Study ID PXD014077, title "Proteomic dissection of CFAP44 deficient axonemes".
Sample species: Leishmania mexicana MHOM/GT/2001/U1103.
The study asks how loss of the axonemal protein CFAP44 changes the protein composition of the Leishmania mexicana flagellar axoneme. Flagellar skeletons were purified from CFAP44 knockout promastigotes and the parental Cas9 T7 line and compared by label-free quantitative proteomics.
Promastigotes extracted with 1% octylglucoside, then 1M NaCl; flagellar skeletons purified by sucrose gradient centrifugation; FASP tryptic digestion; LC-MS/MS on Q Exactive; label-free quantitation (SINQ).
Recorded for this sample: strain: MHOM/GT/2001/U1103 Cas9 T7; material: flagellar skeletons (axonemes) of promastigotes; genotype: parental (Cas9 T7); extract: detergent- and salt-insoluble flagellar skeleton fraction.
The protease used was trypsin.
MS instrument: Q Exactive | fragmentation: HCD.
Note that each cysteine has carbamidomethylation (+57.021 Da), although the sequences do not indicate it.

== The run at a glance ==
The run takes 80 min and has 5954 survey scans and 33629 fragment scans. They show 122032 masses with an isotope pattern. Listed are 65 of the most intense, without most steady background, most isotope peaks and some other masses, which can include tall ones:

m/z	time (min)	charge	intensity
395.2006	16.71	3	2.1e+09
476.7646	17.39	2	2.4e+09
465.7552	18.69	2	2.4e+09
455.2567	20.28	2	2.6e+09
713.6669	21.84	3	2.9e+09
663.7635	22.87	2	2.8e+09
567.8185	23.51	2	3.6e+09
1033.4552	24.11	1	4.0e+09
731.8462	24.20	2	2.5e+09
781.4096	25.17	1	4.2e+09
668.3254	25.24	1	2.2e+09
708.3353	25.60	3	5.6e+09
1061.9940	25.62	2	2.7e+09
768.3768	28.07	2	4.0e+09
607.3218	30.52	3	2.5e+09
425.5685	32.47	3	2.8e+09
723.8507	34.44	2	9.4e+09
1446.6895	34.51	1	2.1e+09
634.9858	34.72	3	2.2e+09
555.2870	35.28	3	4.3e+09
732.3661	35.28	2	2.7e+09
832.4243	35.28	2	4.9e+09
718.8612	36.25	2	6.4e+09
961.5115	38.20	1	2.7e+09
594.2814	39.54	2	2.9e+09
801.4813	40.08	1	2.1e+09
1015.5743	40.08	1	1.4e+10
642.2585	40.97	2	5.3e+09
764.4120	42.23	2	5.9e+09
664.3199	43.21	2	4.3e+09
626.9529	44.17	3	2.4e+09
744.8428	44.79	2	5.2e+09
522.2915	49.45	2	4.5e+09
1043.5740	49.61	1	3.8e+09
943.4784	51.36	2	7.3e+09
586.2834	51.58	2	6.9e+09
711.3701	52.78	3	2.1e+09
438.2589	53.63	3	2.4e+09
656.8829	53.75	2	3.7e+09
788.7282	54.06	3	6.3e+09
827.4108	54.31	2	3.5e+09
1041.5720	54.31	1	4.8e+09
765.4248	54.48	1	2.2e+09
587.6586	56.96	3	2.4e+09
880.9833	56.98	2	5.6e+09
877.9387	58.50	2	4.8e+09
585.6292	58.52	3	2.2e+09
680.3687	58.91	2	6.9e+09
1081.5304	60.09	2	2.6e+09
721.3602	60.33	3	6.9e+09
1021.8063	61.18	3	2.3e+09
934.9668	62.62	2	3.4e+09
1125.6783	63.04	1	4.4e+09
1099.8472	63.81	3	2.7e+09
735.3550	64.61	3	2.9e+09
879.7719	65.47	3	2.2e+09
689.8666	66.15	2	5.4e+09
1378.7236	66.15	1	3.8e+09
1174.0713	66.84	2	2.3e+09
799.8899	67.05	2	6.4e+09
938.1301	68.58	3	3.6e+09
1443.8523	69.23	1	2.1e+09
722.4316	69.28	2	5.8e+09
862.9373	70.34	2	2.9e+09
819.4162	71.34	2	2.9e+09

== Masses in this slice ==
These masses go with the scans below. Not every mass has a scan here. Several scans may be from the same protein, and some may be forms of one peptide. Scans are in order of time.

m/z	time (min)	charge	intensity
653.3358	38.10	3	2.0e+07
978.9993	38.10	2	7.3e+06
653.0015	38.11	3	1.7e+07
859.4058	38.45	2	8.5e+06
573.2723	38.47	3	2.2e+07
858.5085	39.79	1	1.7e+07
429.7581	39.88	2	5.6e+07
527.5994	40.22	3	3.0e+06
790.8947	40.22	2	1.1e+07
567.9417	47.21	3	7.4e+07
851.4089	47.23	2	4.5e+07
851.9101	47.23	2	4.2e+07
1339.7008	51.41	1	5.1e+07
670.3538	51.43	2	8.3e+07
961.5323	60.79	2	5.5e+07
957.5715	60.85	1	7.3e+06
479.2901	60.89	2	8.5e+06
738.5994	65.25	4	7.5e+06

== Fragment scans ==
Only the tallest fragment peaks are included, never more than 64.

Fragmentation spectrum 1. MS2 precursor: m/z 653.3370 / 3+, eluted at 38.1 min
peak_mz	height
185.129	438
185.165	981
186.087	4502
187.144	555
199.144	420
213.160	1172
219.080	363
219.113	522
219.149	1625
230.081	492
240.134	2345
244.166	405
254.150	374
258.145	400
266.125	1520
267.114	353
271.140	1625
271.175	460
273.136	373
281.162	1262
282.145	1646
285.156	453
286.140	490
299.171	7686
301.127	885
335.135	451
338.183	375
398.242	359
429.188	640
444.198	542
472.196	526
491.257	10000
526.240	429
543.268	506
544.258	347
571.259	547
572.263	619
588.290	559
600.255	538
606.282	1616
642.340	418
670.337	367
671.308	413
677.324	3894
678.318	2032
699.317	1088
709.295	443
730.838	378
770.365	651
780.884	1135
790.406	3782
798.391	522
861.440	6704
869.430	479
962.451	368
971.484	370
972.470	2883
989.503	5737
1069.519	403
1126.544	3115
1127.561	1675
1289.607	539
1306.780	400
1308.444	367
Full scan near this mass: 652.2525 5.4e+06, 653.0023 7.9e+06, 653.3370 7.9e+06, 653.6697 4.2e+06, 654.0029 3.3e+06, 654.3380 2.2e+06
What it could be:
* NALVVGNYHQAIADGSTAR via the M+1 peak (secure)
Protein: Coatomer subunit epsilon (LMXM_31_1730, E9B2U9)
Fragment matches:
491.257	y5
606.282	y6
677.324	y7
790.406	y8
861.440	y9
989.503	y10
1126.544	y11
1289.607	y12
730.838	y14^2
186.087	b2
299.171	b3
398.242	b4
971.484	y10-H2O
972.470	y10-NH3
281.162	b3-H2O
282.145	b3-NH3
271.175	a3
185.129	int(AL)
185.165	int(LV-CO)
199.144	int(VV)
213.160	int(LV)
266.125	int(HQ)
271.140	int(VGN)
273.136	int(YH-CO)
301.127	int(YH)
335.135	int(GNY)
429.188	int(YHQ)
472.196	int(GNYH)

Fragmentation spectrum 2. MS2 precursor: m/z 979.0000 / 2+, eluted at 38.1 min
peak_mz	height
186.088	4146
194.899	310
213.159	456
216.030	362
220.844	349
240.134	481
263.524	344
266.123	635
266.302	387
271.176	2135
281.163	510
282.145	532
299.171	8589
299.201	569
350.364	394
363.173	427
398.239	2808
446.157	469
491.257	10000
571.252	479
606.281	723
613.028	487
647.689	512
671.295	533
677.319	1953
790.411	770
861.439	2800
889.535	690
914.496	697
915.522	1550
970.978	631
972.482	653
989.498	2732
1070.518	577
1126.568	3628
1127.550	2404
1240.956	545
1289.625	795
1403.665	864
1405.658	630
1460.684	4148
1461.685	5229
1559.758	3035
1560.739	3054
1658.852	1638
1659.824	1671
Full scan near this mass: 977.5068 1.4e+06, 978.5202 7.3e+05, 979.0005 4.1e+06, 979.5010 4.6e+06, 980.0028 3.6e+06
What it could be:
* NALVVGNYHQAIADGSTAR (secure)
Protein: Coatomer subunit epsilon (LMXM_31_1730, E9B2U9)
Fragment matches:
491.257	y5
606.281	y6
677.319	y7
790.411	y8
861.439	y9
989.498	y10
1126.568	y11
1289.625	y12
1403.665	y13
1460.684	y14
1559.758	y15
186.088	b2
299.171	b3
398.239	b4
972.482	y10-NH3
281.163	b3-H2O
282.145	b3-NH3
271.176	a3
213.159	int(LV)
266.123	int(HQ)
1461.685	y14 isotope

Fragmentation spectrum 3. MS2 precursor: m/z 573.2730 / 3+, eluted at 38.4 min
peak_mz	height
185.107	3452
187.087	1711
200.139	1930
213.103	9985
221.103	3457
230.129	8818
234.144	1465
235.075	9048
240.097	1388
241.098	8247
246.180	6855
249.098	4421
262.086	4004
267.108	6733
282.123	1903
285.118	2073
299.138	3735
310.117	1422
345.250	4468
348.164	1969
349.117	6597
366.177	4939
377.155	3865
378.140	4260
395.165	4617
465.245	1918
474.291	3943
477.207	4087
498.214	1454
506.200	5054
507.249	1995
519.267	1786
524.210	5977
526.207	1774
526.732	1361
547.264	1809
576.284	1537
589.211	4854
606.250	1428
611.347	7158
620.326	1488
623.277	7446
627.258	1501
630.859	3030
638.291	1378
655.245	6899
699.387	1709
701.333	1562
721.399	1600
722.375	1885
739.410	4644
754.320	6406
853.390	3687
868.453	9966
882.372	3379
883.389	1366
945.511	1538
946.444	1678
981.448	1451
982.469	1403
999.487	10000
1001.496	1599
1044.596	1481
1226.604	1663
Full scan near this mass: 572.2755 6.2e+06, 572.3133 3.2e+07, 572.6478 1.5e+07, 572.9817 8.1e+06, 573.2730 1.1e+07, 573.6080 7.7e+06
What it could be:
* WASM[+15.9949]NLMEQHEVVK (secure)
Protein: Uncharacterized protein (LMXM_19_0520, E9AS04)
Fragment matches:
246.180	y2
345.250	y3
474.291	y4
611.347	y5
739.410	y6
868.453	y7
999.487	y8
1226.604	y10
721.399	y6-H2O
722.375	y6-NH3
982.469	y8-NH3
589.211	b5-NH3
230.129	a2
348.164	int(HEV-H2O)
349.117	int(SM[+15.9949]N)
366.177	int(HEV)
377.155	int(EQH-H2O)
395.165	int(EQH)
465.245	int(HEVV)
524.210	int(EQHE)
526.207	int(MEQH)

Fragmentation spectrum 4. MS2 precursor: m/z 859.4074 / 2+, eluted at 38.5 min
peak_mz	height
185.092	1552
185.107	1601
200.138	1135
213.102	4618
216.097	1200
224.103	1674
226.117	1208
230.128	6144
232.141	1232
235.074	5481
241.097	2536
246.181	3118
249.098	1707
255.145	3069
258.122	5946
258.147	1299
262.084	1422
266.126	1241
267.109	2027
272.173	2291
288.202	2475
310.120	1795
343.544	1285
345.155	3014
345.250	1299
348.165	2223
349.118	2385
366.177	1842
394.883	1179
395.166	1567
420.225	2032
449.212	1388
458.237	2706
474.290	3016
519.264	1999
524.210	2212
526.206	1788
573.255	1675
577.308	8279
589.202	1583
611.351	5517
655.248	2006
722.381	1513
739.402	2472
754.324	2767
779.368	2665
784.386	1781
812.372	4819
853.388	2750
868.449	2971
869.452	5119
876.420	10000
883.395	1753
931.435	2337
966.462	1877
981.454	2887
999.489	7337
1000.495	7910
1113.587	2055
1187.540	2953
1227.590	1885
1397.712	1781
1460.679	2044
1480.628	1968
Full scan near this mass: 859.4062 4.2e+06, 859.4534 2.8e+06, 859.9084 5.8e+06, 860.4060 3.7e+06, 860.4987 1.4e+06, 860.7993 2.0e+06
Same neutral mass as scan 3, in a different charge state and at about the same time. Shared peaks include that scan's y2, y3, y4, y5, y6, y7 and y8.
What it could be:
* WASM[+15.9949]NLMEQHEVVK (secure)
Protein: Uncharacterized protein (LMXM_19_0520, E9AS04)
Fragment matches:
246.181	y2
345.250	y3
474.290	y4
611.351	y5
739.402	y6
868.449	y7
999.489	y8
1460.679	y12
258.122	b2
345.155	b3
722.381	y6-NH3
589.202	b5-NH3
230.128	a2
348.165	int(HEV-H2O)
349.118	int(SM[+15.9949]N)
366.177	int(HEV)
395.166	int(EQH)
524.210	int(EQHE)
526.206	int(MEQH)
1000.495	y8 isotope

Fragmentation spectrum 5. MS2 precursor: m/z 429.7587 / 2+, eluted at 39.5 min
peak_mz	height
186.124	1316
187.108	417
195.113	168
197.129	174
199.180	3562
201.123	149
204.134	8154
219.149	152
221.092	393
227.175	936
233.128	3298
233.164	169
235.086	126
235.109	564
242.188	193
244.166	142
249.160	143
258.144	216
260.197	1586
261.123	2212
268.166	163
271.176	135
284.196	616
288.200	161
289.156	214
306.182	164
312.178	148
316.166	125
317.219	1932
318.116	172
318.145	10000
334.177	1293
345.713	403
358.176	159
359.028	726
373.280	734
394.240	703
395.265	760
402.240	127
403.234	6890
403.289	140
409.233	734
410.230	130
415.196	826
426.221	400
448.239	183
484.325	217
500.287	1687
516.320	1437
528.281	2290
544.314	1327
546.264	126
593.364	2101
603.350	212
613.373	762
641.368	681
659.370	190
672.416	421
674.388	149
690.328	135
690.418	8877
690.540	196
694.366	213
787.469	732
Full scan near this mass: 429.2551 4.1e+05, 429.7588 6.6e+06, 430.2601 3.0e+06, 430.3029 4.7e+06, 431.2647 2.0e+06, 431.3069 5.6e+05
What it could be:
* APPYGLIK (probable)
Protein: Uncharacterized protein (LMXM_19_0520, E9AS04)
Fragment matches:
260.197	y2
373.280	y3
593.364	y5
690.418	y6
345.713	y6^2
787.469	y7
394.240	y7^2
242.188	y2-H2O
284.196	int(GLI)
318.145	int(PYG)
334.177	int(YGL)
358.176	int(PPY)
415.196	int(PPYG)
528.281	int(PPYGL)
544.314	int(PYGLI)
641.368	int(PPYGLI)

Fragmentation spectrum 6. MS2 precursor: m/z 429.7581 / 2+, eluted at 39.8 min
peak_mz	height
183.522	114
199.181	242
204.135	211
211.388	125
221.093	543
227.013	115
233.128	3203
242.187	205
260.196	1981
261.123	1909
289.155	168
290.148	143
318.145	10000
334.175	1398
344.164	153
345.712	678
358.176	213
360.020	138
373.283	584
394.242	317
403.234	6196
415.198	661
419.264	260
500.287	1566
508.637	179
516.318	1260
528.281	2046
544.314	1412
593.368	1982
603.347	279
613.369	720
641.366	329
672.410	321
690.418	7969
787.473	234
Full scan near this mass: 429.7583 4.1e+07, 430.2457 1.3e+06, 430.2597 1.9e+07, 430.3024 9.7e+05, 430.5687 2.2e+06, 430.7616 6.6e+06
The same precursor as scan 5 and at about the same time. Shared peaks include that scan's y2, y3, y5, y6, y6^2, y7 and y7^2.
What it could be:
* APPYGLIK (secure)
Protein: Uncharacterized protein (LMXM_19_0520, E9AS04)
Fragment matches:
260.196	y2
373.283	y3
593.368	y5
690.418	y6
345.712	y6^2
787.473	y7
394.242	y7^2
242.187	y2-H2O
318.145	int(PYG)
334.175	int(YGL)
358.176	int(PPY)
415.198	int(PPYG)
528.281	int(PPYGL)
544.314	int(PYGLI)
641.366	int(PPYGLI)

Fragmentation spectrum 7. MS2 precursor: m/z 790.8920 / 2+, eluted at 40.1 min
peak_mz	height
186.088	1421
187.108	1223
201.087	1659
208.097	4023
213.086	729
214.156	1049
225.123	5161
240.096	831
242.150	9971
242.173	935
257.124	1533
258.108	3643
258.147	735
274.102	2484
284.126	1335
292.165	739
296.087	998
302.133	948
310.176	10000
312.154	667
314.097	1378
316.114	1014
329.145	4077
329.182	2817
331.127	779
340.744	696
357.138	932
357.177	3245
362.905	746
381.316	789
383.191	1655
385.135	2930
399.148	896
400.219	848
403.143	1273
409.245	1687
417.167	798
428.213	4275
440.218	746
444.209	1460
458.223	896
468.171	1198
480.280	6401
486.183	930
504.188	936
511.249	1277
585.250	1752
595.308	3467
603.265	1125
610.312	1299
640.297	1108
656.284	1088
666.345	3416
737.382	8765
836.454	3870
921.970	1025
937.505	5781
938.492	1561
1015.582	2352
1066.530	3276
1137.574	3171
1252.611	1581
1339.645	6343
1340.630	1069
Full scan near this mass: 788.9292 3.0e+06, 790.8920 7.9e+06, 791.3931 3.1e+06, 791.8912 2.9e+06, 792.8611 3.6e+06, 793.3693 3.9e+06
What it could be:
* LQSDAETVAADAVYK (secure)
Protein: Coatomer subunit epsilon (LMXM_31_1730, E9B2U9)
Fragment matches:
310.176	y2
409.245	y3
480.280	y4
595.308	y5
666.345	y6
737.382	y7
836.454	y8
937.505	y9
1137.574	y11
1252.611	y12
1339.645	y13
242.150	b2
329.182	b3
444.209	b4
292.165	y2-H2O
225.123	b2-NH3
312.154	b3-NH3
214.156	a2
201.087	int(AE)
258.108	int(AAD)
274.102	int(SDA)
284.126	int(AET-H2O)
302.133	int(AET)
316.114	int(DAE)
329.145	int(AADA)
331.127	int(QSD)
357.177	int(VAAD)
403.143	int(SDAE)

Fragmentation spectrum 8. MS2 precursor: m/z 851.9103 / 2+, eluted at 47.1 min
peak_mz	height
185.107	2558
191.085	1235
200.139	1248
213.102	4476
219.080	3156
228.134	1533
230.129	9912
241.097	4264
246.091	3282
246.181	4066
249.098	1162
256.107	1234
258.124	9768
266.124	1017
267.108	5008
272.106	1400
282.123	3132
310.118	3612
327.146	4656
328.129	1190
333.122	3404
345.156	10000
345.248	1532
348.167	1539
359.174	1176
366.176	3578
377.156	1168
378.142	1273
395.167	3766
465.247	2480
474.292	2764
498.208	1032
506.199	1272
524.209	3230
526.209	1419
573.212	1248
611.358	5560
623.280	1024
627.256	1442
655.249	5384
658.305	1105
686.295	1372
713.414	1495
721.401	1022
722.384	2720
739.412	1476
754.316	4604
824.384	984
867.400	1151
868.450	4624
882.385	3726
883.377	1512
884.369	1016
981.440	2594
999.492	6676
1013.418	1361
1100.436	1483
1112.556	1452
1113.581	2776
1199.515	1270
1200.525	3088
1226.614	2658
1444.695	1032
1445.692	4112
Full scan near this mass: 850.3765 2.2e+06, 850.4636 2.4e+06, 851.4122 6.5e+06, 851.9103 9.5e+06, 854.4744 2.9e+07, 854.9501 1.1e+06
What it could be:
* WASMNLMEQHEVVK via the M+1 peak (secure)
Protein: Uncharacterized protein (LMXM_19_0520, E9AS04)
Fragment matches:
246.181	y2
345.248	y3
474.292	y4
611.358	y5
739.412	y6
868.450	y7
999.492	y8
1226.614	y10
1444.695	y12
258.124	b2
345.156	b3
721.401	y6-H2O
722.384	y6-NH3
327.146	b3-H2O
573.212	b5-NH3
686.295	b6-NH3
230.129	a2
191.085	int(SM-CO)
200.139	int(NL-CO)
219.080	int(SM)
228.134	int(NL)
246.091	int(MN)
249.098	int(HE-H2O)
266.124	int(QH)
267.108	int(HE)
333.122	int(SMN)
348.167	int(HEV-H2O)
359.174	int(MNL)
366.176	int(HEV)
377.156	int(EQH-H2O)
395.167	int(EQH)
465.247	int(HEVV)
524.209	int(EQHE)
526.209	int(MEQH)
1445.692	y12 isotope

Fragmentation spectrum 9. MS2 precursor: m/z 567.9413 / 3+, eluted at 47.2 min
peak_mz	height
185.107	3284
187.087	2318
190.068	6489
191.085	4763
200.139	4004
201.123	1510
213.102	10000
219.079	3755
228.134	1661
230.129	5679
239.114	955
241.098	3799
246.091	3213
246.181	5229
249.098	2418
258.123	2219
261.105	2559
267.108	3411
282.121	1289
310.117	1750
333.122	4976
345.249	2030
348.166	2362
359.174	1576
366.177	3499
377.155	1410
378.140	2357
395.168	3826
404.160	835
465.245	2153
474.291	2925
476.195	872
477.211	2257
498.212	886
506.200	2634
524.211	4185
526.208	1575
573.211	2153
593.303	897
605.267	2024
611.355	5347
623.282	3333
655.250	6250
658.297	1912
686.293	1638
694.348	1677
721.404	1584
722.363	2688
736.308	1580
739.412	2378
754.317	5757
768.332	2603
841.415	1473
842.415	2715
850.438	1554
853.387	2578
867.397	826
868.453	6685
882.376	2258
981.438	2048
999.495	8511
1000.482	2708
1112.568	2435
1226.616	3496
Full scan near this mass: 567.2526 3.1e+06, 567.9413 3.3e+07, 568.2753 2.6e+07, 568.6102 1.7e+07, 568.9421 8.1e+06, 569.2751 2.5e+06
Against scan 3, this peptide measures about 16.00 Da lighter. Shared peaks include scan 3's y2, y3, y4, y5, y6, y7, y8 and y10.
What it could be:
* WASMNLMEQHEVVK (secure)
Protein: Uncharacterized protein (LMXM_19_0520, E9AS04)
Fragment matches:
246.181	y2
345.249	y3
474.291	y4
611.355	y5
739.412	y6
868.453	y7
999.495	y8
1112.568	y9
1226.616	y10
258.123	b2
476.195	b4
721.404	y6-H2O
850.438	y7-H2O
573.211	b5-NH3
686.293	b6-NH3
230.129	a2
333.122	int(SMN)
348.166	int(HEV-H2O)
359.174	int(MNL)
366.177	int(HEV)
377.155	int(EQH-H2O)
395.168	int(EQH)
404.160	int(ASMN)
465.245	int(HEVV)
524.211	int(EQHE)
526.208	int(MEQH)

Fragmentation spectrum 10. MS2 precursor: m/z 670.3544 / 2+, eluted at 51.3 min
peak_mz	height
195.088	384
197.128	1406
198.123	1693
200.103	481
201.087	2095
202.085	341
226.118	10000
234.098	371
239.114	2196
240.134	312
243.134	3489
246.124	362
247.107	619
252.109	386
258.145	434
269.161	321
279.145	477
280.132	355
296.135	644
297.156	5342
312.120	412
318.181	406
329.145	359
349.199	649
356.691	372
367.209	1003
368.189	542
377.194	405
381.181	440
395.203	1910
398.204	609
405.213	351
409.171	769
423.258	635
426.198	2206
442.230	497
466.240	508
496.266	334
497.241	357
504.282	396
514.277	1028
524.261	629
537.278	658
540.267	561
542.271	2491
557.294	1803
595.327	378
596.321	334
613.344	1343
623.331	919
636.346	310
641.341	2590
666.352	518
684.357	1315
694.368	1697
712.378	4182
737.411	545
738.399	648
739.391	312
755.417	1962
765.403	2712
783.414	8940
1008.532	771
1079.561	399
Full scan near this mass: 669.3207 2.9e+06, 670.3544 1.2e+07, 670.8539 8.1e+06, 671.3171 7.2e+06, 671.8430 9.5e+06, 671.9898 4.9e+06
What it could be:
* HTGVFVAAPQAEL (secure)
Protein: Uncharacterized protein (LMXM_19_0520, E9AS04)
Fragment matches:
557.294	y5
239.114	b2
296.135	b3
395.203	b4
542.271	b5
641.341	b6
712.378	b7
356.691	b7^2
783.414	b8
1008.532	b10
1079.561	b11
243.134	y2-H2O
442.230	y4-H2O
540.267	y5-NH3
377.194	b4-H2O
524.261	b5-H2O
623.331	b6-H2O
694.368	b7-H2O
765.403	b8-H2O
367.209	a4
514.277	a5
613.344	a6
755.417	a8
198.123	int(PQ-CO)
200.103	int(QA)
201.087	int(AE)
226.118	int(PQ)
240.134	int(AAP)
258.145	int(TGV)
297.156	int(APQ)
318.181	int(FVA)
329.145	int(QAE)
368.189	int(AAPQ)
405.213	int(TGVF)
426.198	int(PQAE)

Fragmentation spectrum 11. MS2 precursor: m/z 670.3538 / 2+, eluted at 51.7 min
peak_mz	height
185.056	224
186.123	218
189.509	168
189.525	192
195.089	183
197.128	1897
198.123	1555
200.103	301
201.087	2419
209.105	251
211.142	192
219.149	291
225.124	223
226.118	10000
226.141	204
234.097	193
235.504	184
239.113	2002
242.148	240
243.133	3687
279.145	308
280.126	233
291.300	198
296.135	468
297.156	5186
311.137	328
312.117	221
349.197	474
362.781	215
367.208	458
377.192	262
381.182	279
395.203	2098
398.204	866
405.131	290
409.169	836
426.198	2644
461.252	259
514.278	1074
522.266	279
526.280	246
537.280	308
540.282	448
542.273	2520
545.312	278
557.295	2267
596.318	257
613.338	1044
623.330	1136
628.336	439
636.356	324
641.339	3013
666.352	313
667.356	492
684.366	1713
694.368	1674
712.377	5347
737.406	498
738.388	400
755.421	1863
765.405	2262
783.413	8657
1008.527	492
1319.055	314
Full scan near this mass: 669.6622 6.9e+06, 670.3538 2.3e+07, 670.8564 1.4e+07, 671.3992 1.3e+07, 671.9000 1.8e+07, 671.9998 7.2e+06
Same precursor as scan 10 and at about the same time. The peaks in common include that scan's b3, b4, b5, b6, b7, b8, b10 and y5.
What it could be:
* HTGVFVAAPQAEL (secure)
Protein: Uncharacterized protein (LMXM_19_0520, E9AS04)
Fragment matches:
557.295	y5
239.113	b2
296.135	b3
395.203	b4
542.273	b5
641.339	b6
712.377	b7
783.413	b8
1008.527	b10
540.282	b11^2
243.133	y2-H2O
377.192	b4-H2O
623.330	b6-H2O
694.368	b7-H2O
765.405	b8-H2O
367.208	a4
514.278	a5
755.421	a8
198.123	int(PQ-CO)
200.103	int(QA)
201.087	int(AE)
226.118	int(PQ)
242.148	int(VAA)
297.156	int(APQ)
426.198	int(PQAE)

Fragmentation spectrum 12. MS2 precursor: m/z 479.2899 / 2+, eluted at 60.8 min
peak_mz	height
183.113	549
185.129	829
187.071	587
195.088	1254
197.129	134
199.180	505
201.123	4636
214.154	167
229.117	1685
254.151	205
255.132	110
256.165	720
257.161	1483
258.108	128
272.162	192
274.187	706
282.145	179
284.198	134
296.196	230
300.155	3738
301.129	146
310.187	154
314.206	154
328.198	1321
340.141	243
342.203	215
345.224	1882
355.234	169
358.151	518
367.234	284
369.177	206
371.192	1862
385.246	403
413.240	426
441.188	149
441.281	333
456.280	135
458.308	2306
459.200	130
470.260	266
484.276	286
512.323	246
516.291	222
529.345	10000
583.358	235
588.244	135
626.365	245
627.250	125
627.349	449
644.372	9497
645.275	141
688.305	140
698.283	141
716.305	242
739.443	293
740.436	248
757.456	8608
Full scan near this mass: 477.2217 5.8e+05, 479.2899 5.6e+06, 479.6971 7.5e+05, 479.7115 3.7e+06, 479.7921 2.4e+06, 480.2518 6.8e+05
What it could be:
* SLLDALAVR (secure)
Protein: Coatomer subunit epsilon (LMXM_31_1730, E9B2U9)
Fragment matches:
274.187	y2
345.224	y3
458.308	y4
529.345	y5
644.372	y6
757.456	y7
201.123	b2
314.206	b3
257.161	y2-NH3
328.198	y3-NH3
441.281	y4-NH3
512.323	y5-NH3
626.365	y6-H2O
627.349	y6-NH3
739.443	y7-H2O
740.436	y7-NH3
183.113	b2-H2O
296.196	b3-H2O
185.129	int(AL)
187.071	int(DA)
229.117	int(LD)
256.165	int(ALA)
284.198	int(LAV)
300.155	int(LDA)
342.203	int(LLD)
355.234	int(ALAV)
371.192	int(DALA)
413.240	int(LLDA)

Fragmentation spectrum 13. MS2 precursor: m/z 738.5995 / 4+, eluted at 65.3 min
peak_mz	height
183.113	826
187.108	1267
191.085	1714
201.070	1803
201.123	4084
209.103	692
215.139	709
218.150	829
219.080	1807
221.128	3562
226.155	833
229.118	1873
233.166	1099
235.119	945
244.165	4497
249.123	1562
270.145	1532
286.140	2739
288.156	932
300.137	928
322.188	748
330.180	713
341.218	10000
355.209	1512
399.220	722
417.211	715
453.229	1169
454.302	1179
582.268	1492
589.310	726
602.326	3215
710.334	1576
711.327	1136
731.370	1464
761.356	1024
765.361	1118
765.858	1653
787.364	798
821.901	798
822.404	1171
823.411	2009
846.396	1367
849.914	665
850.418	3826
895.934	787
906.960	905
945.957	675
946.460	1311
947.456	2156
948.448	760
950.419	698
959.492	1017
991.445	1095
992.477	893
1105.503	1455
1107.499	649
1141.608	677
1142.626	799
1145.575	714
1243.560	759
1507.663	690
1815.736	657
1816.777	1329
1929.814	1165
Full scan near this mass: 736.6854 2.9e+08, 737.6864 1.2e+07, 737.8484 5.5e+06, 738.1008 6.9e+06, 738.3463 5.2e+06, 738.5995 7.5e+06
What it could be:
* SLDDAERYIQQAVSMHGTWGDAYHAK via the M+2 peak (probable)
Protein: Coatomer subunit epsilon (LMXM_31_1730, E9B2U9)
Fragment matches:
218.150	y2
355.209	y3
589.310	y5
761.356	y7
1105.503	y10
201.123	b2
787.364	b7
950.419	b8
183.113	b2-H2O
288.156	a3

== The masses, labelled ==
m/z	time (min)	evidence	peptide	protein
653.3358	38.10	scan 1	NALVVGNYHQAIADGSTAR via the M+1 peak	Coatomer subunit epsilon (E9B2U9)
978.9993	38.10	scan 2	NALVVGNYHQAIADGSTAR	Coatomer subunit epsilon (E9B2U9)
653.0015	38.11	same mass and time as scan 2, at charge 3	NALVVGNYHQAIADGSTAR	Coatomer subunit epsilon (E9B2U9)
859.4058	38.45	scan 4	WASM[+15.9949]NLMEQHEVVK	Uncharacterized protein (E9AS04)
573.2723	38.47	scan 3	WASM[+15.9949]NLMEQHEVVK	Uncharacterized protein (E9AS04)
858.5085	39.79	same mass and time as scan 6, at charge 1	APPYGLIK	Uncharacterized protein (E9AS04)
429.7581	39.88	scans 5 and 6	APPYGLIK	Uncharacterized protein (E9AS04)
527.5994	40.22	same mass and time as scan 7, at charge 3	LQSDAETVAADAVYK	Coatomer subunit epsilon (E9B2U9)
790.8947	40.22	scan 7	LQSDAETVAADAVYK	Coatomer subunit epsilon (E9B2U9)
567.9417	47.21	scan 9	WASMNLMEQHEVVK	Uncharacterized protein (E9AS04)
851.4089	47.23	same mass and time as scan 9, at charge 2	WASMNLMEQHEVVK	Uncharacterized protein (E9AS04)
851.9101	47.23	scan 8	WASMNLMEQHEVVK via the M+1 peak	Uncharacterized protein (E9AS04)
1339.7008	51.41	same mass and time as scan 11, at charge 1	HTGVFVAAPQAEL	Uncharacterized protein (E9AS04)
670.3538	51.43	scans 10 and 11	HTGVFVAAPQAEL	Uncharacterized protein (E9AS04)
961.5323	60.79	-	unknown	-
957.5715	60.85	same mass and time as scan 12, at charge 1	SLLDALAVR	Coatomer subunit epsilon (E9B2U9)
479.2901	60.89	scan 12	SLLDALAVR	Coatomer subunit epsilon (E9B2U9)
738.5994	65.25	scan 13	SLDDAERYIQQAVSMHGTWGDAYHAK via the M+2 peak	Coatomer subunit epsilon (E9B2U9)

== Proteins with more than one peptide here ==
- Scans 1, 2, 7, 12 and 13: 4 peptides of Coatomer subunit epsilon (LMXM_31_1730, E9B2U9). These scans cover residues 10-28, 103-117, 255-263 and 283-308 of its 323 residues.
- Scans 3, 4, 5, 6, 8, 9, 10 and 11: 3 peptides of Uncharacterized protein (LMXM_19_0520, E9AS04). These scans cover residues 507-514, 525-538 and 557-569 of its 569 residues.